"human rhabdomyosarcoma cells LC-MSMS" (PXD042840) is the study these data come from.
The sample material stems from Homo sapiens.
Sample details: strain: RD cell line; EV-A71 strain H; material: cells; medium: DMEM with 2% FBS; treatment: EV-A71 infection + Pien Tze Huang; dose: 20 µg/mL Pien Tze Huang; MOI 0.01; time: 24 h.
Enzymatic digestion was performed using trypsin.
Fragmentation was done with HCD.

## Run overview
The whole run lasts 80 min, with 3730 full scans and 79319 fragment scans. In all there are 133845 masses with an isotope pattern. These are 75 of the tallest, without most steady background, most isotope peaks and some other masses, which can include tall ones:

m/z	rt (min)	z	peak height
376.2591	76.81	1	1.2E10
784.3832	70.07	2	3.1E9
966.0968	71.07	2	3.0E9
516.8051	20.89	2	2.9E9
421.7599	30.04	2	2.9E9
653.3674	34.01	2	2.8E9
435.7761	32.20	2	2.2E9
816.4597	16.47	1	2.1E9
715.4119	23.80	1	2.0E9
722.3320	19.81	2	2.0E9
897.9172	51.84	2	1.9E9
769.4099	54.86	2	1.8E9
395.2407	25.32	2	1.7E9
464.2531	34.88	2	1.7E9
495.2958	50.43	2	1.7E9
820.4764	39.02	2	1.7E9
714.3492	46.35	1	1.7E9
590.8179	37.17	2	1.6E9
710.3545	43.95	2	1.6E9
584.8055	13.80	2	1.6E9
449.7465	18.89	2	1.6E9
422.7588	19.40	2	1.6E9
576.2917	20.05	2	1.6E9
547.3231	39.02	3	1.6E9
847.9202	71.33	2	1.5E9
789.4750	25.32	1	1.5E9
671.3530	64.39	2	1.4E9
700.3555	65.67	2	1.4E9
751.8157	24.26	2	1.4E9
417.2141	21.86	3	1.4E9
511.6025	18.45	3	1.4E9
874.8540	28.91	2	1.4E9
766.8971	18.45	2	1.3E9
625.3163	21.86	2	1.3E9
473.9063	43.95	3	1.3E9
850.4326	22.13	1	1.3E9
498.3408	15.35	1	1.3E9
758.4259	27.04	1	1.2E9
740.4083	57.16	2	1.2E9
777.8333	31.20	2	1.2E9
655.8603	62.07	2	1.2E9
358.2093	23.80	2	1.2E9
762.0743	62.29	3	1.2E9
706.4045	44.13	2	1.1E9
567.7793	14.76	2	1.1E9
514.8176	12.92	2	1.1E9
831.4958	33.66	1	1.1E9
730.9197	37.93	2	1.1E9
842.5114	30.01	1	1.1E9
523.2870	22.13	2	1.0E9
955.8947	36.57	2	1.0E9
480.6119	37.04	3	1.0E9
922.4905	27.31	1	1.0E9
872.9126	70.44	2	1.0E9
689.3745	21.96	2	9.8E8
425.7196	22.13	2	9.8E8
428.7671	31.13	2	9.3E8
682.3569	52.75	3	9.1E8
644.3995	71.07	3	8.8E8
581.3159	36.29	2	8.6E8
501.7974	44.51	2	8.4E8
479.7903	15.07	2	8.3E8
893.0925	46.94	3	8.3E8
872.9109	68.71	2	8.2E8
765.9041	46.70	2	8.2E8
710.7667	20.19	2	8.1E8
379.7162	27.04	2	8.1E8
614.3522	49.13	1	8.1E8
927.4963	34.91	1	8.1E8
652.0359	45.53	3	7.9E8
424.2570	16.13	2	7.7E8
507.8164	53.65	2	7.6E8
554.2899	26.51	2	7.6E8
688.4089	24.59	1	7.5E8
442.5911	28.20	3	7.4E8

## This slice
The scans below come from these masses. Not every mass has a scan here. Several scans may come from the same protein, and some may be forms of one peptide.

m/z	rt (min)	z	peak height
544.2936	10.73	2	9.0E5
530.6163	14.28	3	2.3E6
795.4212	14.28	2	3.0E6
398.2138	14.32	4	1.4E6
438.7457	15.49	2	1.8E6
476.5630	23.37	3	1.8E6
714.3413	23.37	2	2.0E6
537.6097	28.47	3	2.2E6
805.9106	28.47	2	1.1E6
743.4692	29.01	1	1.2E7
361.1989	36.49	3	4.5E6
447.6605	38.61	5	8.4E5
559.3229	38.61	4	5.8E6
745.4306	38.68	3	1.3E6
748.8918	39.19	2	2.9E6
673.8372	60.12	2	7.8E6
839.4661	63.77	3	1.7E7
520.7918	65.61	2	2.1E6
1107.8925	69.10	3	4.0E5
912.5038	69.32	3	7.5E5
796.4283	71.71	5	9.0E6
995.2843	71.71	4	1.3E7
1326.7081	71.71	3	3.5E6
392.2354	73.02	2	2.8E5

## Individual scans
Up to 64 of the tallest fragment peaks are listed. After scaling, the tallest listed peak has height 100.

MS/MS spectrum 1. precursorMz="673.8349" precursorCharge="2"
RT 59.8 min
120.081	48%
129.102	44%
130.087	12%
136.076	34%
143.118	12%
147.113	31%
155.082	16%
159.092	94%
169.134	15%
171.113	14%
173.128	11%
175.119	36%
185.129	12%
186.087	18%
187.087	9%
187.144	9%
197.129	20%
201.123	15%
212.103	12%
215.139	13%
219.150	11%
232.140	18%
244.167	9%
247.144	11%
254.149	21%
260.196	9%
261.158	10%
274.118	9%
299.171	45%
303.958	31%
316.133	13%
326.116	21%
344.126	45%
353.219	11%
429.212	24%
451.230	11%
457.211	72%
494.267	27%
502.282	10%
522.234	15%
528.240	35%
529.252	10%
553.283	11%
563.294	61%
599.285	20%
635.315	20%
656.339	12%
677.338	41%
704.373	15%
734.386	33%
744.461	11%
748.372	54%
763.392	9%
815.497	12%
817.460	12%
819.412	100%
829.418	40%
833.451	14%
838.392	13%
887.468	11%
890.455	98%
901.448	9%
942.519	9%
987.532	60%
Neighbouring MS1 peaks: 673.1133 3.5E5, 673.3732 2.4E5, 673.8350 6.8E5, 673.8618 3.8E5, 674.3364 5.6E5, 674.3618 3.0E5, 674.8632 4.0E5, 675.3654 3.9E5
Assigned peaks:
* 819.412 = y8
* 890.455 = y9
* 457.211 = b4
* 563.294 = y5
* 748.372 = y7
* 344.126 = b3
* 677.338 = y6
* 175.119 = y1
* 528.240 = b5
* 136.076 = Imm-Y
* 326.116 = b3-H2O
* 599.285 = b6
* 186.087 = int. AN
* 232.140 = y2
* 201.123 = int. SI
* 316.133 = a3
* 212.103 = int. NP
* 185.129 = int. LA
* 173.128 = int. SI-CO
Best candidate: C(pyrocam)SILAAANPAYGR
Probability correct: 0.70
Alternative assignments: none

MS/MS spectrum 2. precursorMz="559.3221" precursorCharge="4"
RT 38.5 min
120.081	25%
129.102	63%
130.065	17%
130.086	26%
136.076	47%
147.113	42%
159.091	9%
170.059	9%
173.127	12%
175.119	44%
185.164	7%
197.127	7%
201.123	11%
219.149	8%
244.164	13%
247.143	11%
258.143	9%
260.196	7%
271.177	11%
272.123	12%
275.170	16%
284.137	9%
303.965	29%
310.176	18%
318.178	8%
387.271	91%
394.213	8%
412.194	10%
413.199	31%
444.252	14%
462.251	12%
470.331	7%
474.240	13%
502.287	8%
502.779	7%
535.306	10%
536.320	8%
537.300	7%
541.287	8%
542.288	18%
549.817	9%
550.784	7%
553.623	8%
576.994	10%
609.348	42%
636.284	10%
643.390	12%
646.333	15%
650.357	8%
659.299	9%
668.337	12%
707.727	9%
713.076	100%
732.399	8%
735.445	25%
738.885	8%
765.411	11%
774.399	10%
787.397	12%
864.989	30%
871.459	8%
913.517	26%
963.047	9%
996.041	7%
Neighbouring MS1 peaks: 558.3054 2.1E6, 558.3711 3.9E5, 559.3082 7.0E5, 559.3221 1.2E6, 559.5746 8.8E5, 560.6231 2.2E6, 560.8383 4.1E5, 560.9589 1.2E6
Assigned peaks:
* 713.076 = y18^3
* 129.102 = y1-H2O
* 136.076 = Imm-Y
* 609.348 = b16^3
* 147.113 = y1
* 913.517 = b16^2
* 130.086 = y1-NH3
* 310.176 = y2
* 668.337 = int. PTRPTD
* 765.411 = y6
* 963.047 = b17^2
* 650.357 = b6
Best candidate: PPTRPTDKPLRLPLQDVYK
Probability correct: 0.85
Alternative assignments: none

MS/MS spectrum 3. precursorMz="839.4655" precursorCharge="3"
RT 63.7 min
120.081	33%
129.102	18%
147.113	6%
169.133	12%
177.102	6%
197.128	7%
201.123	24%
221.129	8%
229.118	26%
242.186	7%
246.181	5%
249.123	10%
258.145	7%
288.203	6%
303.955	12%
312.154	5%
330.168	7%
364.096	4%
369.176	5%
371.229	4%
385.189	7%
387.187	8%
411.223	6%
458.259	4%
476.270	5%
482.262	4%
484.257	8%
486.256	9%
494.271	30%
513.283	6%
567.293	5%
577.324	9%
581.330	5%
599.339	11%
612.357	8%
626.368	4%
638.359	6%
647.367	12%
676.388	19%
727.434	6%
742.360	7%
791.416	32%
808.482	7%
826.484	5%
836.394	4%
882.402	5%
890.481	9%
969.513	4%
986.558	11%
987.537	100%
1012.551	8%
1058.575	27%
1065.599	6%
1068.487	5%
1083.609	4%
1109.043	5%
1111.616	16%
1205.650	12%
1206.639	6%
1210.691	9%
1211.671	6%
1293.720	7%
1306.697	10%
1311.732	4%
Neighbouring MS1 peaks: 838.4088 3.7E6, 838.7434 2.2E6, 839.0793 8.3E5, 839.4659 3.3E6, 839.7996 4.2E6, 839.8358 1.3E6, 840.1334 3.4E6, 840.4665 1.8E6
Assigned peaks:
* 987.537 = y9
* 120.081 = Imm-F
* 791.416 = y7
* 494.271 = y9^2
* 1058.575 = y10
* 229.118 = b2
* 201.123 = a2
* 676.388 = y6
* 129.102 = y1-H2O
* 1111.616 = b11
* 1205.650 = y11
* 169.133 = int. PV-CO
* 647.367 = b13-H2O^2
* 599.339 = b6
* 249.123 = int. TF
* 1306.697 = y12
* 1210.691 = b12
* 577.324 = y5
* 486.256 = b5
* 890.481 = y8
* 387.187 = b4
* 484.257 = int. PGMVV
* 1012.551 = b10
* 221.129 = int. TF-CO
* 258.145 = int. TGV
* 197.128 = int. PV
* 1293.720 = b13-H2O
* 330.168 = b3
* 385.189 = int. PGMV
* 242.186 = int. LK
* 147.113 = y1
* 1065.599 = y20^2
* 727.434 = b7
* 411.223 = int. PVN(deam)V
* 312.154 = b3-H2O
* 581.330 = b6-H2O
* 246.181 = y2
* 476.270 = y4
* 369.176 = b4-H2O
* 458.259 = y4-H2O
* 1311.732 = b13
* 969.513 = y9-H2O
* 371.229 = int. TGVL
Best candidate: VETGVLKPGMVVTFAPVN(deam)VTTEVK
Probability correct: 0.99
Alternative assignments: none

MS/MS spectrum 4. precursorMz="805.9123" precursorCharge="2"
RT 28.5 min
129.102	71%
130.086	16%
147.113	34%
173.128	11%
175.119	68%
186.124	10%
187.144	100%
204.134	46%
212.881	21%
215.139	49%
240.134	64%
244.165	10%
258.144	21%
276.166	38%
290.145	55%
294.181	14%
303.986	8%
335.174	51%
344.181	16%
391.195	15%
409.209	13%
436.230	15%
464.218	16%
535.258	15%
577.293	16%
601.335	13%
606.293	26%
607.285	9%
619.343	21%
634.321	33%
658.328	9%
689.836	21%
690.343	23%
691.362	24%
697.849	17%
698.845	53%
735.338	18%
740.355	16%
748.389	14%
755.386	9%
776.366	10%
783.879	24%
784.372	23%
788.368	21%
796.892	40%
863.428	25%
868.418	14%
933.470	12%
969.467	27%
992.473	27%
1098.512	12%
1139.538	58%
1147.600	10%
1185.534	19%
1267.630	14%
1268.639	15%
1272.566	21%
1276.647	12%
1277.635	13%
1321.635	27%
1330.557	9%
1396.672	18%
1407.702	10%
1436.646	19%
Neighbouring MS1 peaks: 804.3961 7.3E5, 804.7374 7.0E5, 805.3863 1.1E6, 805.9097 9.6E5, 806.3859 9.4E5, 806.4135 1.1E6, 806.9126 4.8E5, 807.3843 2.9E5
Assigned peaks:
* 187.144 = a2
* 129.102 = y1-H2O
* 240.134 = int. EK-H2O
* 1139.538 = y10
* 698.845 = y12^2
* 335.174 = y3
* 215.139 = b2
* 204.134 = y2
* 796.892 = precursor-H2O^2
* 147.113 = y1
* 634.321 = y11^2
* 992.473 = y9
* 606.293 = y6
* 863.428 = y8
* 690.343 = y12-H2O^2 M+1
* 619.343 = b5
* 258.144 = int. EK
* 689.836 = y12-H2O^2
* 735.338 = y7
* 1396.672 = y12
* 130.086 = y1-NH3
* 464.218 = y4
* 344.181 = b3
* 535.258 = y5
* 1268.639 = y11 M+1
* 1267.630 = y11
* 748.389 = b6
* 601.335 = b5-H2O
* 1276.647 = b11
* 186.124 = y2-H2O
* 1147.600 = b10
* 1407.702 = b12
* 755.386 = y13^2
Best candidate: TIEKFEKEAAEMGK
Probability correct: 0.99
Alternative assignments: none

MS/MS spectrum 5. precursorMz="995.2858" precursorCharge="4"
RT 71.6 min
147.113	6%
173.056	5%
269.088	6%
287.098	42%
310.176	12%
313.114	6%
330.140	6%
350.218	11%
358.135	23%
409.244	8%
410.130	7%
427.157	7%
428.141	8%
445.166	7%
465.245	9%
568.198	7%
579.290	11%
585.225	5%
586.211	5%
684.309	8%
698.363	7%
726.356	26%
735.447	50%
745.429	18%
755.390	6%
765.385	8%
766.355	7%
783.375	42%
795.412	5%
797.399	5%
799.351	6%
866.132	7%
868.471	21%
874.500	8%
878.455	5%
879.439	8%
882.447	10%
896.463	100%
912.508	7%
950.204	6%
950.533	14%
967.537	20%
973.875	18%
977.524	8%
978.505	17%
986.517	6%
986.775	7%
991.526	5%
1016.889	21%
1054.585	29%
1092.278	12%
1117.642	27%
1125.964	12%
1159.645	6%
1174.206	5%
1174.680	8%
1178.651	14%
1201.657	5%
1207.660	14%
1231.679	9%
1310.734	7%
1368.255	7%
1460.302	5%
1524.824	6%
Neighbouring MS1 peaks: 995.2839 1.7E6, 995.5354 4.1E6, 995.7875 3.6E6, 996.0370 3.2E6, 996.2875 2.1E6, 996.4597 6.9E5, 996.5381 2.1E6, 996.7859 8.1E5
Assigned peaks:
* 735.447 = y12^2
* 287.098 = b3
* 1054.585 = y27^3
* 1117.642 = y19^2
* 358.135 = b4
* 1016.889 = y26^3
* 973.875 = y25^3
* 745.429 = y19^3
* 1207.660 = y32^3
* 1178.651 = y31^3
* 950.533 = y24^3 M+1
* 1092.278 = y28^3
* 1125.964 = y29^3
* 310.176 = y2
* 409.244 = y3
* 428.141 = b5-NH3
* 445.166 = b5
* 1310.734 = y22^2
* 1368.255 = y23^2
* 912.508 = y23^3
* 427.157 = b5-H2O
* 269.088 = b3-H2O
* 1524.824 = y26^2
* 330.140 = a4
* 799.351 = b9-H2O
* 1159.645 = y30^3
* 147.113 = y1
* 950.204 = y24^3
* 1460.302 = y25^2
* 173.056 = b2
* 586.211 = b7-NH3
* 585.225 = b7-H2O
Best candidate: DGNASGTTLLEALDC(cam)ILPPTRPTDKPLRLPLQDVYK
Probability correct: 0.98
Alternative assignments: none

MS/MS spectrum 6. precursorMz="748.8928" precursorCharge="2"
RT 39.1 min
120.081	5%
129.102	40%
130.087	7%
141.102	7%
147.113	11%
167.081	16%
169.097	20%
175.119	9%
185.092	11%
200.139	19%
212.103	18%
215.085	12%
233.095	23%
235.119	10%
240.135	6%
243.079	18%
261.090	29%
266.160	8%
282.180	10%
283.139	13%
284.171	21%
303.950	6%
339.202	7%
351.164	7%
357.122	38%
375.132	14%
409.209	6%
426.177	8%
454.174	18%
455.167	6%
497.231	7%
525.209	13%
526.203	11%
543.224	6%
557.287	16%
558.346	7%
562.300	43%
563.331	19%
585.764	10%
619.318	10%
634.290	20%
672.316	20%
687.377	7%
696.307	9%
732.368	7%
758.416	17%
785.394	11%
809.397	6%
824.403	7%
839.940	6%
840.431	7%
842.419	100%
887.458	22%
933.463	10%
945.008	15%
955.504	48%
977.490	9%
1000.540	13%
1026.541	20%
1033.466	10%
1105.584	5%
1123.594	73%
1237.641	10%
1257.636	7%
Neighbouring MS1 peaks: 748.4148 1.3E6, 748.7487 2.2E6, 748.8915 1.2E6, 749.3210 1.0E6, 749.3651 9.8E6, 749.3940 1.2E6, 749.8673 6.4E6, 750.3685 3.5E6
Assigned peaks:
* 887.458 = y8
* 758.416 = y7
* 1000.540 = y9
* 175.119 = y1
* 497.231 = b4
* 351.164 = b3-H2O
* 687.377 = y6
* 1257.636 = y11
* 240.135 = b2
Best candidate: (pyro)-QKEQLEAEAQALR
Probability correct: 0.90
Alternative assignments: none

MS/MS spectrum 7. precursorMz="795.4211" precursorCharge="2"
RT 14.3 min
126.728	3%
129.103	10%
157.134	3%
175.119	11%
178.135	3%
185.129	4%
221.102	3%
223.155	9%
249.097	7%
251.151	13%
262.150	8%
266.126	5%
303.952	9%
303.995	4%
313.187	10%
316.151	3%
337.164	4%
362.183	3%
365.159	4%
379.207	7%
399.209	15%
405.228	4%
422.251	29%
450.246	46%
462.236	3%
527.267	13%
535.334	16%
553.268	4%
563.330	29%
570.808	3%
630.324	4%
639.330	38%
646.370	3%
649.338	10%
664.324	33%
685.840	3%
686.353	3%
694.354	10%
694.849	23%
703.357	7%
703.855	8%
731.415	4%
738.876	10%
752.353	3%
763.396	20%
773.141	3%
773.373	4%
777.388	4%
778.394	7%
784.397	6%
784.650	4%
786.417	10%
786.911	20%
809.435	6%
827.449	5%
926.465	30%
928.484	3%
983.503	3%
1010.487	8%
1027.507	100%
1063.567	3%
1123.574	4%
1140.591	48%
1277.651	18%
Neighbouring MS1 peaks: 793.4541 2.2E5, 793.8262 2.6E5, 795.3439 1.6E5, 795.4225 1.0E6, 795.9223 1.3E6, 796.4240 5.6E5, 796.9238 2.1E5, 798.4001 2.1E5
Assigned peaks:
* 1027.507 = y8
* 1140.591 = y9
* 450.246 = b4
* 639.330 = y10^2
* 664.324 = y5
* 926.465 = y7
* 563.330 = b5
* 422.251 = a4
* 694.849 = y11-NH3^2
* 763.396 = y6
* 786.911 = precursor-NH3^2
* 1277.651 = y10
* 535.334 = a5
* 399.209 = y3
* 527.267 = y4
* 251.151 = int. HI
* 175.119 = y1
* 313.187 = b3
* 738.876 = y12^2
* 694.354 = y11-H2O^2
* 786.417 = precursor-H2O^2
* 223.155 = int. HI-CO
* 262.150 = y2
* 1010.487 = y8-NH3
* 703.855 = y11^2 M+1
* 379.207 = int. QHI
* 703.357 = y11^2
* 809.435 = b7-H2O
* 827.449 = b7
* 266.126 = int. QH
* 337.164 = int. AQH
* 185.129 = b2
* 1123.574 = y9-NH3
* 630.324 = y10-H2O^2
* 157.134 = a2
* 1063.567 = b9
* 646.370 = b6-H2O
Best candidate: LAQHITYVHQHSR
Probability correct: 0.99
Alternative assignments: none

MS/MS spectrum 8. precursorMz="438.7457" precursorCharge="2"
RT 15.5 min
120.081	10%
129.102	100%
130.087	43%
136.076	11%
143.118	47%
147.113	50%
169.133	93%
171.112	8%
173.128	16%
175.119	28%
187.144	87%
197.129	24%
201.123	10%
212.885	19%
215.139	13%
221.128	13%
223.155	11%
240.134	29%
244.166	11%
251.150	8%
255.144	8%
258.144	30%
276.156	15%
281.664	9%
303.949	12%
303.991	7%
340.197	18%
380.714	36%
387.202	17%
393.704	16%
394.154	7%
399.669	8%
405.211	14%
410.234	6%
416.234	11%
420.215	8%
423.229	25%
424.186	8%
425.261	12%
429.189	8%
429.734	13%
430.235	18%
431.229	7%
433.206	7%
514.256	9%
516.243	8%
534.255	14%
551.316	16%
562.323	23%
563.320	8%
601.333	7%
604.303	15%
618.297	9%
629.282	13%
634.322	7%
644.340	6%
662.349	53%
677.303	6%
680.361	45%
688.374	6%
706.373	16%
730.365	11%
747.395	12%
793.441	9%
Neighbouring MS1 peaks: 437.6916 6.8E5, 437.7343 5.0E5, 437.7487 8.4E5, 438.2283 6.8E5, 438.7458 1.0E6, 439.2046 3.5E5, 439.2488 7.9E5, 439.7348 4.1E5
Assigned peaks:
* 129.102 = y1-H2O
* 169.133 = a2
* 662.349 = y5-H2O
* 147.113 = y1
* 680.361 = y5
* 130.087 = y1-NH3
* 258.144 = y2-H2O
* 423.229 = y3
* 197.129 = b2
* 430.235 = precursor-NH3^2
* 551.316 = y4
* 276.156 = y2
* 534.255 = int. EKFE
* 405.211 = y3-H2O
* 429.734 = precursor-H2O^2
* 730.365 = b6
* 120.081 = Imm-F
* 793.441 = y6
* 601.333 = b5
Best candidate: T(-h2o)IEKFEK
Probability correct: 0.45
Alternative assignments: TIE(-h2o)KFEK (0.40)
The doubt is over which residue is modified.

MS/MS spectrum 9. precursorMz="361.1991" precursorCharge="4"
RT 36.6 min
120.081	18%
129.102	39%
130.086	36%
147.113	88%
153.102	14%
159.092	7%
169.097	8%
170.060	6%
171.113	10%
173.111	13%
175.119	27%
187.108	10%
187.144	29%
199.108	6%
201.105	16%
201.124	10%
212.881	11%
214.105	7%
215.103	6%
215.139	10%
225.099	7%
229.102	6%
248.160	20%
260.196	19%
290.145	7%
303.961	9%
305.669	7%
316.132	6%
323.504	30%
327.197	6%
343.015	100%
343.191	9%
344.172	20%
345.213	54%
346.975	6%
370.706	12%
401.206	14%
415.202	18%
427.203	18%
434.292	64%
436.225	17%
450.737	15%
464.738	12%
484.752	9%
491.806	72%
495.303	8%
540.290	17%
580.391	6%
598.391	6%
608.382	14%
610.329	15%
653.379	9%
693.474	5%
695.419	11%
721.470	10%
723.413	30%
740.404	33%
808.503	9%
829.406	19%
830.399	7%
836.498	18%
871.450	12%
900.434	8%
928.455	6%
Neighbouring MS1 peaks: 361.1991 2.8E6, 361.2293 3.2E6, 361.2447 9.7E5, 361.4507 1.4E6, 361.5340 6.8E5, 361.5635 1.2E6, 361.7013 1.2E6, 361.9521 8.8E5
Assigned peaks:
* 740.404 = y6
* 175.119 = y1
* 427.203 = y3
* 540.290 = y4
* 370.706 = y6^2
* 653.379 = y5
* 214.105 = y3^2
* 290.145 = y2
Best candidate: QSKLPM(ox)SLLHDR isolated at M+1
Probability correct: 0.55
Alternative assignments: QSKLP(ox)MSLLHDR isolated at M+1 (0.30)
The doubt is over which residue is modified.

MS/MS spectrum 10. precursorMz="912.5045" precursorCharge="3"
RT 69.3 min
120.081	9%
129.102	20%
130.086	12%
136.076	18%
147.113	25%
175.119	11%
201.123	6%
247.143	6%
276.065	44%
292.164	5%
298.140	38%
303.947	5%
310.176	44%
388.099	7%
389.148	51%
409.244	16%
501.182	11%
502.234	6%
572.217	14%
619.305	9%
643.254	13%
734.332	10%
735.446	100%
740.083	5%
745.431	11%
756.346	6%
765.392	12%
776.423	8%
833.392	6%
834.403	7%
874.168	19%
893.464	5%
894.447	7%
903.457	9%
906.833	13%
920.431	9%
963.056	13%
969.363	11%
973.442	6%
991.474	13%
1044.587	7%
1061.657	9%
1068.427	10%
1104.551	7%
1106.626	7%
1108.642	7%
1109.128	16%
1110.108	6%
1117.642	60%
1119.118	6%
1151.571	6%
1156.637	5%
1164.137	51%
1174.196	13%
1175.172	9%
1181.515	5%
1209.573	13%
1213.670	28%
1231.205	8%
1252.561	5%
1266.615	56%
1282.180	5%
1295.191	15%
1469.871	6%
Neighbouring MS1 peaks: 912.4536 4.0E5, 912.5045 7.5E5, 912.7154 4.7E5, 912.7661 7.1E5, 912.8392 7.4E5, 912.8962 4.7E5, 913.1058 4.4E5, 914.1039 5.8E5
Relative to scan 2, the neutral mass is about 501.23 Da heavier. Shared peaks include that scan's y1 and y2. Shifted by that mass, divided by the ion's charge: scan 2's b6 to 1151.571 (b10 here), b16^2 to 1164.137 (b20^2 here), b17^2 to 1213.670 (b21^2 here).
Assigned peaks:
* 735.446 = y12^2
* 1117.642 = y19^2
* 1266.615 = b11
* 1164.137 = b20^2
* 389.148 = b3
* 276.065 = b2
* 310.176 = y2
* 1213.670 = b21^2
* 147.113 = y1
* 129.102 = y1-H2O
* 136.076 = Imm-Y
* 1109.128 = y19-NH3^2
* 409.244 = y3
* 1295.191 = b22^2
* 906.833 = precursor-NH3^3
* 1174.196 = y20^2
* 130.086 = y1-NH3
* 1106.626 = b19^2
* 1108.642 = y19-H2O^2
* 502.234 = b4
* 1151.571 = b10
* 1469.871 = y12
* 292.164 = y2-H2O
Best candidate: DC(cam)ILPPTRPTDKPLRLPLQDVYK
Probability correct: 0.90
Alternative assignments: none

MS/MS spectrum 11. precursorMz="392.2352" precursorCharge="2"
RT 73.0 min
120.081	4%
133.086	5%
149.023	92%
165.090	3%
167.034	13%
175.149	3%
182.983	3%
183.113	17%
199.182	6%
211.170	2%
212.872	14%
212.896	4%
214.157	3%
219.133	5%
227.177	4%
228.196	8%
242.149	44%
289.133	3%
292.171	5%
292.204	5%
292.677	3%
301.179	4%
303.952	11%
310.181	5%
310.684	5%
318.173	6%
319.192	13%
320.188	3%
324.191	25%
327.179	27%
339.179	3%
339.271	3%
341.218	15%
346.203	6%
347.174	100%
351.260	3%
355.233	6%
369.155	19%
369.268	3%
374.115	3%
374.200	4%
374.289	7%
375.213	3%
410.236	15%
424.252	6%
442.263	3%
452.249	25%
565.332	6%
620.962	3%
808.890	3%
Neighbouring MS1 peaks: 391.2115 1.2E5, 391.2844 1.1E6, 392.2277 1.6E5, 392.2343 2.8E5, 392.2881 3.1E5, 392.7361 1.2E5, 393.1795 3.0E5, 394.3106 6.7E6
Assigned peaks:
* 324.191 = b3
* 452.249 = b4
* 183.113 = a2
* 565.332 = b5
* 424.252 = a4
* 219.133 = y2
* 442.263 = y4-H2O
Best candidate: (pyro)-QVLQLLS
Probability correct: 0.85
Alternative assignments: none

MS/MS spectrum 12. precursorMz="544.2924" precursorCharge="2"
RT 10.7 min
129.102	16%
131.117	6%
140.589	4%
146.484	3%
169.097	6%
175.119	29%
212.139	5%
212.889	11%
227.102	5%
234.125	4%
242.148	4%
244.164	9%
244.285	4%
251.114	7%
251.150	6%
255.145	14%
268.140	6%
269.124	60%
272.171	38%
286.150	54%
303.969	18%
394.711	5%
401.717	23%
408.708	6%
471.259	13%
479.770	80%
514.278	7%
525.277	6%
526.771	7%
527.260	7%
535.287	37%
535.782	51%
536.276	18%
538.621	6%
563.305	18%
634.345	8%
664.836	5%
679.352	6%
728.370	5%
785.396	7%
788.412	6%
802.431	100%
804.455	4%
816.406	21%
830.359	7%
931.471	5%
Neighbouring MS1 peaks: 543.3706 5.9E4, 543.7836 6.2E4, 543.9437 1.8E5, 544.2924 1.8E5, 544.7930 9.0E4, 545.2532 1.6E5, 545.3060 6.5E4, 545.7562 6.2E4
Assigned peaks:
* 802.431 = y8
* 479.770 = y9^2
* 269.124 = b2-NH3
* 286.150 = b2
* 535.782 = precursor-NH3^2
* 272.171 = y2
* 535.287 = precursor-H2O^2
* 175.119 = y1
* 401.717 = y8^2
* 816.406 = b8
* 563.305 = y5
* 255.145 = y2-NH3
* 471.259 = y9-NH3^2
* 634.345 = y6
* 408.708 = b8^2
* 525.277 = b5
* 788.412 = a8
* 169.097 = int. PA
* 268.140 = b2-H2O
* 679.352 = b7
Best candidate: ERPAAPGHPR
Probability correct: 0.99
Alternative assignments: none

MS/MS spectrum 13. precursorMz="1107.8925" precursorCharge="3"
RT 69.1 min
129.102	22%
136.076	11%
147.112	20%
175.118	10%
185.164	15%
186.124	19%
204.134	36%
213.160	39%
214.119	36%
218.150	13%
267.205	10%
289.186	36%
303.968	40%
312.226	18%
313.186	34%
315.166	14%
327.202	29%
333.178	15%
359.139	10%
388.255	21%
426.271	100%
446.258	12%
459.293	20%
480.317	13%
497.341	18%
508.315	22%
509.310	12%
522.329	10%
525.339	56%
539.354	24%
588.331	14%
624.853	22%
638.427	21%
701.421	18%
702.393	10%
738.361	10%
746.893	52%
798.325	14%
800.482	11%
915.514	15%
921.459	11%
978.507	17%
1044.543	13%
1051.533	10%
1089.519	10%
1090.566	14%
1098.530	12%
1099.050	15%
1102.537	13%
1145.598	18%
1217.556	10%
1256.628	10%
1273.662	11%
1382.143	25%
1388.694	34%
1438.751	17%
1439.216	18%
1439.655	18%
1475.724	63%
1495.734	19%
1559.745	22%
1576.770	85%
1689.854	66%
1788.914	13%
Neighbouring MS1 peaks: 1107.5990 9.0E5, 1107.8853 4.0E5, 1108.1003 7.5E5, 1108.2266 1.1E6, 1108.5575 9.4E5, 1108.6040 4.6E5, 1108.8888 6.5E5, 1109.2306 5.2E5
Assigned peaks:
* 1475.724 = b13-NH3
* 746.893 = b13^2
* 204.134 = y2
* 1382.143 = b23^2
* 624.853 = b11^2
* 1559.745 = b26^2
* 129.102 = y1-H2O
* 147.112 = y1
* 186.124 = y2-H2O
* 333.178 = y3
* 315.166 = y3-H2O
* 446.258 = y4
* 136.076 = Imm-Y
* 921.459 = b15^2
* 738.361 = b13-NH3^2
* 1051.533 = b17^2
* 1217.556 = b20^2
Best candidate: RRPVVVEPISDEDWYLFC(cam)GDTVEILEGK
Probability correct: 0.90
Alternative assignments: none
Probably mixed in: VLVNVLTSDQTEDVLEAVAAK [z=2] - b2 213.160, y2 218.150, y3 289.186, b3 312.226, y4 388.255, b4 426.271, y5 459.293, b5 525.339, y6 588.331, y8 800.482, y9 915.514, y11 1145.598, y12 1273.662, y15 1576.770, y16 1689.854, y17 1788.914

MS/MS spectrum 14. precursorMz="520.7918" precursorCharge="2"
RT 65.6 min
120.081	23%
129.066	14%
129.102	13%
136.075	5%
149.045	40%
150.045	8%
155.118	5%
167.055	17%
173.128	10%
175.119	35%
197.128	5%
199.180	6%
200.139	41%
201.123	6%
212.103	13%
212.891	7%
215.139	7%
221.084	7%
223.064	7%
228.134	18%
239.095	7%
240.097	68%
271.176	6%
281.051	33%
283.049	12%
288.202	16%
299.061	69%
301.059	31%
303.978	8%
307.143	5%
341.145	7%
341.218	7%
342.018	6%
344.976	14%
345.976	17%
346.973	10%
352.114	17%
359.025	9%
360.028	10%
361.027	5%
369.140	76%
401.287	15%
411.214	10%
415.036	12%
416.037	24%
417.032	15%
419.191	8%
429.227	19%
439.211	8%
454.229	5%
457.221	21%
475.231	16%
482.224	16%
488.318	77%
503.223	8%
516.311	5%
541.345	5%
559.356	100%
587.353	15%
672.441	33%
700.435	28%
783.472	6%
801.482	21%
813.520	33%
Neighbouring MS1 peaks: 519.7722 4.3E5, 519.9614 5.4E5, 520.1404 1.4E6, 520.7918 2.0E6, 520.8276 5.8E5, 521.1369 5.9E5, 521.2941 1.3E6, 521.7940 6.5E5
Assigned peaks:
* 559.356 = y5
* 488.318 = y4
* 369.140 = b3
* 240.097 = b2
* 175.119 = y1
* 672.441 = y6
* 801.482 = y7
* 352.114 = b3-NH3
* 482.224 = b4
* 288.202 = y2
* 401.287 = y3
* 212.103 = a2
* 173.128 = int. SL-CO
* 341.145 = a3
* 201.123 = int. SL
* 271.176 = y2-NH3
* 783.472 = y7-H2O
* 454.229 = a4
* 541.345 = y5-H2O
Best candidate: (pyro)-QQELASLLR
Probability correct: 0.99
Alternative assignments: none

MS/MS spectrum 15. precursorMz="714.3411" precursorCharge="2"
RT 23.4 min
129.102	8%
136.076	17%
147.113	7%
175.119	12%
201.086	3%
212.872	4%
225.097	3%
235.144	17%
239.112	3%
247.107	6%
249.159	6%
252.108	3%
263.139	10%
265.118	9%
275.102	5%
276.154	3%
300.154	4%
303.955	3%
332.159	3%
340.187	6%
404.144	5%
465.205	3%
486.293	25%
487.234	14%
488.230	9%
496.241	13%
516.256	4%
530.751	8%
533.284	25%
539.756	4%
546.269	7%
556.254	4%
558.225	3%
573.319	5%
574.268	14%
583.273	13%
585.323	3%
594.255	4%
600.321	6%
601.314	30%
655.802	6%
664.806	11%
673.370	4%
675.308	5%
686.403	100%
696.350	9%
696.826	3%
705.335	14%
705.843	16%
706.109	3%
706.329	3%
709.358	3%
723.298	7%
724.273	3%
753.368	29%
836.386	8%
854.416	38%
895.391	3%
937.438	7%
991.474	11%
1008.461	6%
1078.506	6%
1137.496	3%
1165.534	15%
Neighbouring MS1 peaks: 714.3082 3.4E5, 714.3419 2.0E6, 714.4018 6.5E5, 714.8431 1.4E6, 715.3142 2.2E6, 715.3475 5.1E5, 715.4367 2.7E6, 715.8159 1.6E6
Assigned peaks:
* 854.416 = y8
* 753.368 = y7
* 533.284 = y5
* 235.144 = a2
* 136.076 = Imm-Y
* 1165.534 = y11
* 705.335 = precursor-H2O^2
* 574.268 = b5
* 487.234 = y9-H2O^2
* 496.241 = y9^2
* 583.273 = y11^2
* 175.119 = y1
* 664.806 = y12^2
* 991.474 = y9
* 263.139 = b2
* 696.350 = y6
* 530.751 = y10-H2O^2
* 546.269 = a5
* 1078.506 = y10
* 655.802 = y12-H2O^2
* 675.308 = b6
* 539.756 = y10^2
* 516.256 = y5-NH3
* 556.254 = b5-H2O
* 895.391 = b8
* 332.159 = b3-H2O
* 225.097 = int. SH
* 239.112 = int. HT
Best candidate: VYSSHTGYPGGFR
Probability correct: 0.99
Alternative assignments: none

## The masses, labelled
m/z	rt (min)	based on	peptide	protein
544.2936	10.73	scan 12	ERPAAPGHPR	UBTD1
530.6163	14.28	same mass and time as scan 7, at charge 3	LAQHITYVHQHSR	MCM7
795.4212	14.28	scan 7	LAQHITYVHQHSR	MCM7
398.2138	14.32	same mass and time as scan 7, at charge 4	LAQHITYVHQHSR	MCM7
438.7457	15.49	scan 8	T(-h2o)IEKFEK (site uncertain)	EEF1A1 (or a close relative)
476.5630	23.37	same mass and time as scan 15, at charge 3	VYSSHTGYPGGFR	MRPL13
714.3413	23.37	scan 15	VYSSHTGYPGGFR	MRPL13
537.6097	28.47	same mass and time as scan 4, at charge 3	TIEKFEKEAAEMGK	EEF1A1 (or a close relative)
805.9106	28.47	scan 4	TIEKFEKEAAEMGK	EEF1A1 (or a close relative)
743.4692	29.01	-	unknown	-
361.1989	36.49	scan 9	QSKLPM(ox)SLLHDR isolated at M+1 (site uncertain)	GNL2
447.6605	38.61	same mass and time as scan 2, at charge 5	PPTRPTDKPLRLPLQDVYK	EEF1A1 (or a close relative)
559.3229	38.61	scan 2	PPTRPTDKPLRLPLQDVYK	EEF1A1 (or a close relative)
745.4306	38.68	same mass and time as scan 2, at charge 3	PPTRPTDKPLRLPLQDVYK	EEF1A1 (or a close relative)
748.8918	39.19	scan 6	(pyro)-QKEQLEAEAQALR	PBXIP1
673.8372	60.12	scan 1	C(pyrocam)SILAAANPAYGR (uncertain)	MCM7, if the peptide is right
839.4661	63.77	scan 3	VETGVLKPGMVVTFAPVN(deam)VTTEVK	EEF1A1 (or a close relative)
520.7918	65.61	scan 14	(pyro)-QQELASLLR	PBXIP1
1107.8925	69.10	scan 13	RRPVVVEPISDEDWYLFC(cam)GDTVEILEGK	MRPL24
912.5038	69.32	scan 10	DC(cam)ILPPTRPTDKPLRLPLQDVYK	EEF1A1 (or a close relative)
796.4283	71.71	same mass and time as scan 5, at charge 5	DGNASGTTLLEALDC(cam)ILPPTRPTDKPLRLPLQDVYK	EEF1A1 (or a close relative)
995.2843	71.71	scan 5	DGNASGTTLLEALDC(cam)ILPPTRPTDKPLRLPLQDVYK	EEF1A1 (or a close relative)
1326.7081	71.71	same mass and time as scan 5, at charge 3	DGNASGTTLLEALDC(cam)ILPPTRPTDKPLRLPLQDVYK	EEF1A1 (or a close relative)
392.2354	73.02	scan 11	(pyro)-QVLQLLS	CHLSN (or a close relative)

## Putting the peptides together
- Scans 2, 3, 4, 5, 8 and 10: 6 peptides of Elongation factor 1-alpha 1 (EEF1A1, P68104). These scans cover residues 38-51, 220-255 and 267-290 of its 462 residues. Each could also come from a close relative.
- Scans 6 and 14: 2 peptides of Pre-B-cell leukemia transcription factor-interacting protein 1 (PBXIP1, Q96AQ6). These scans cover residues 383-395 and 612-620 of its 731 residues.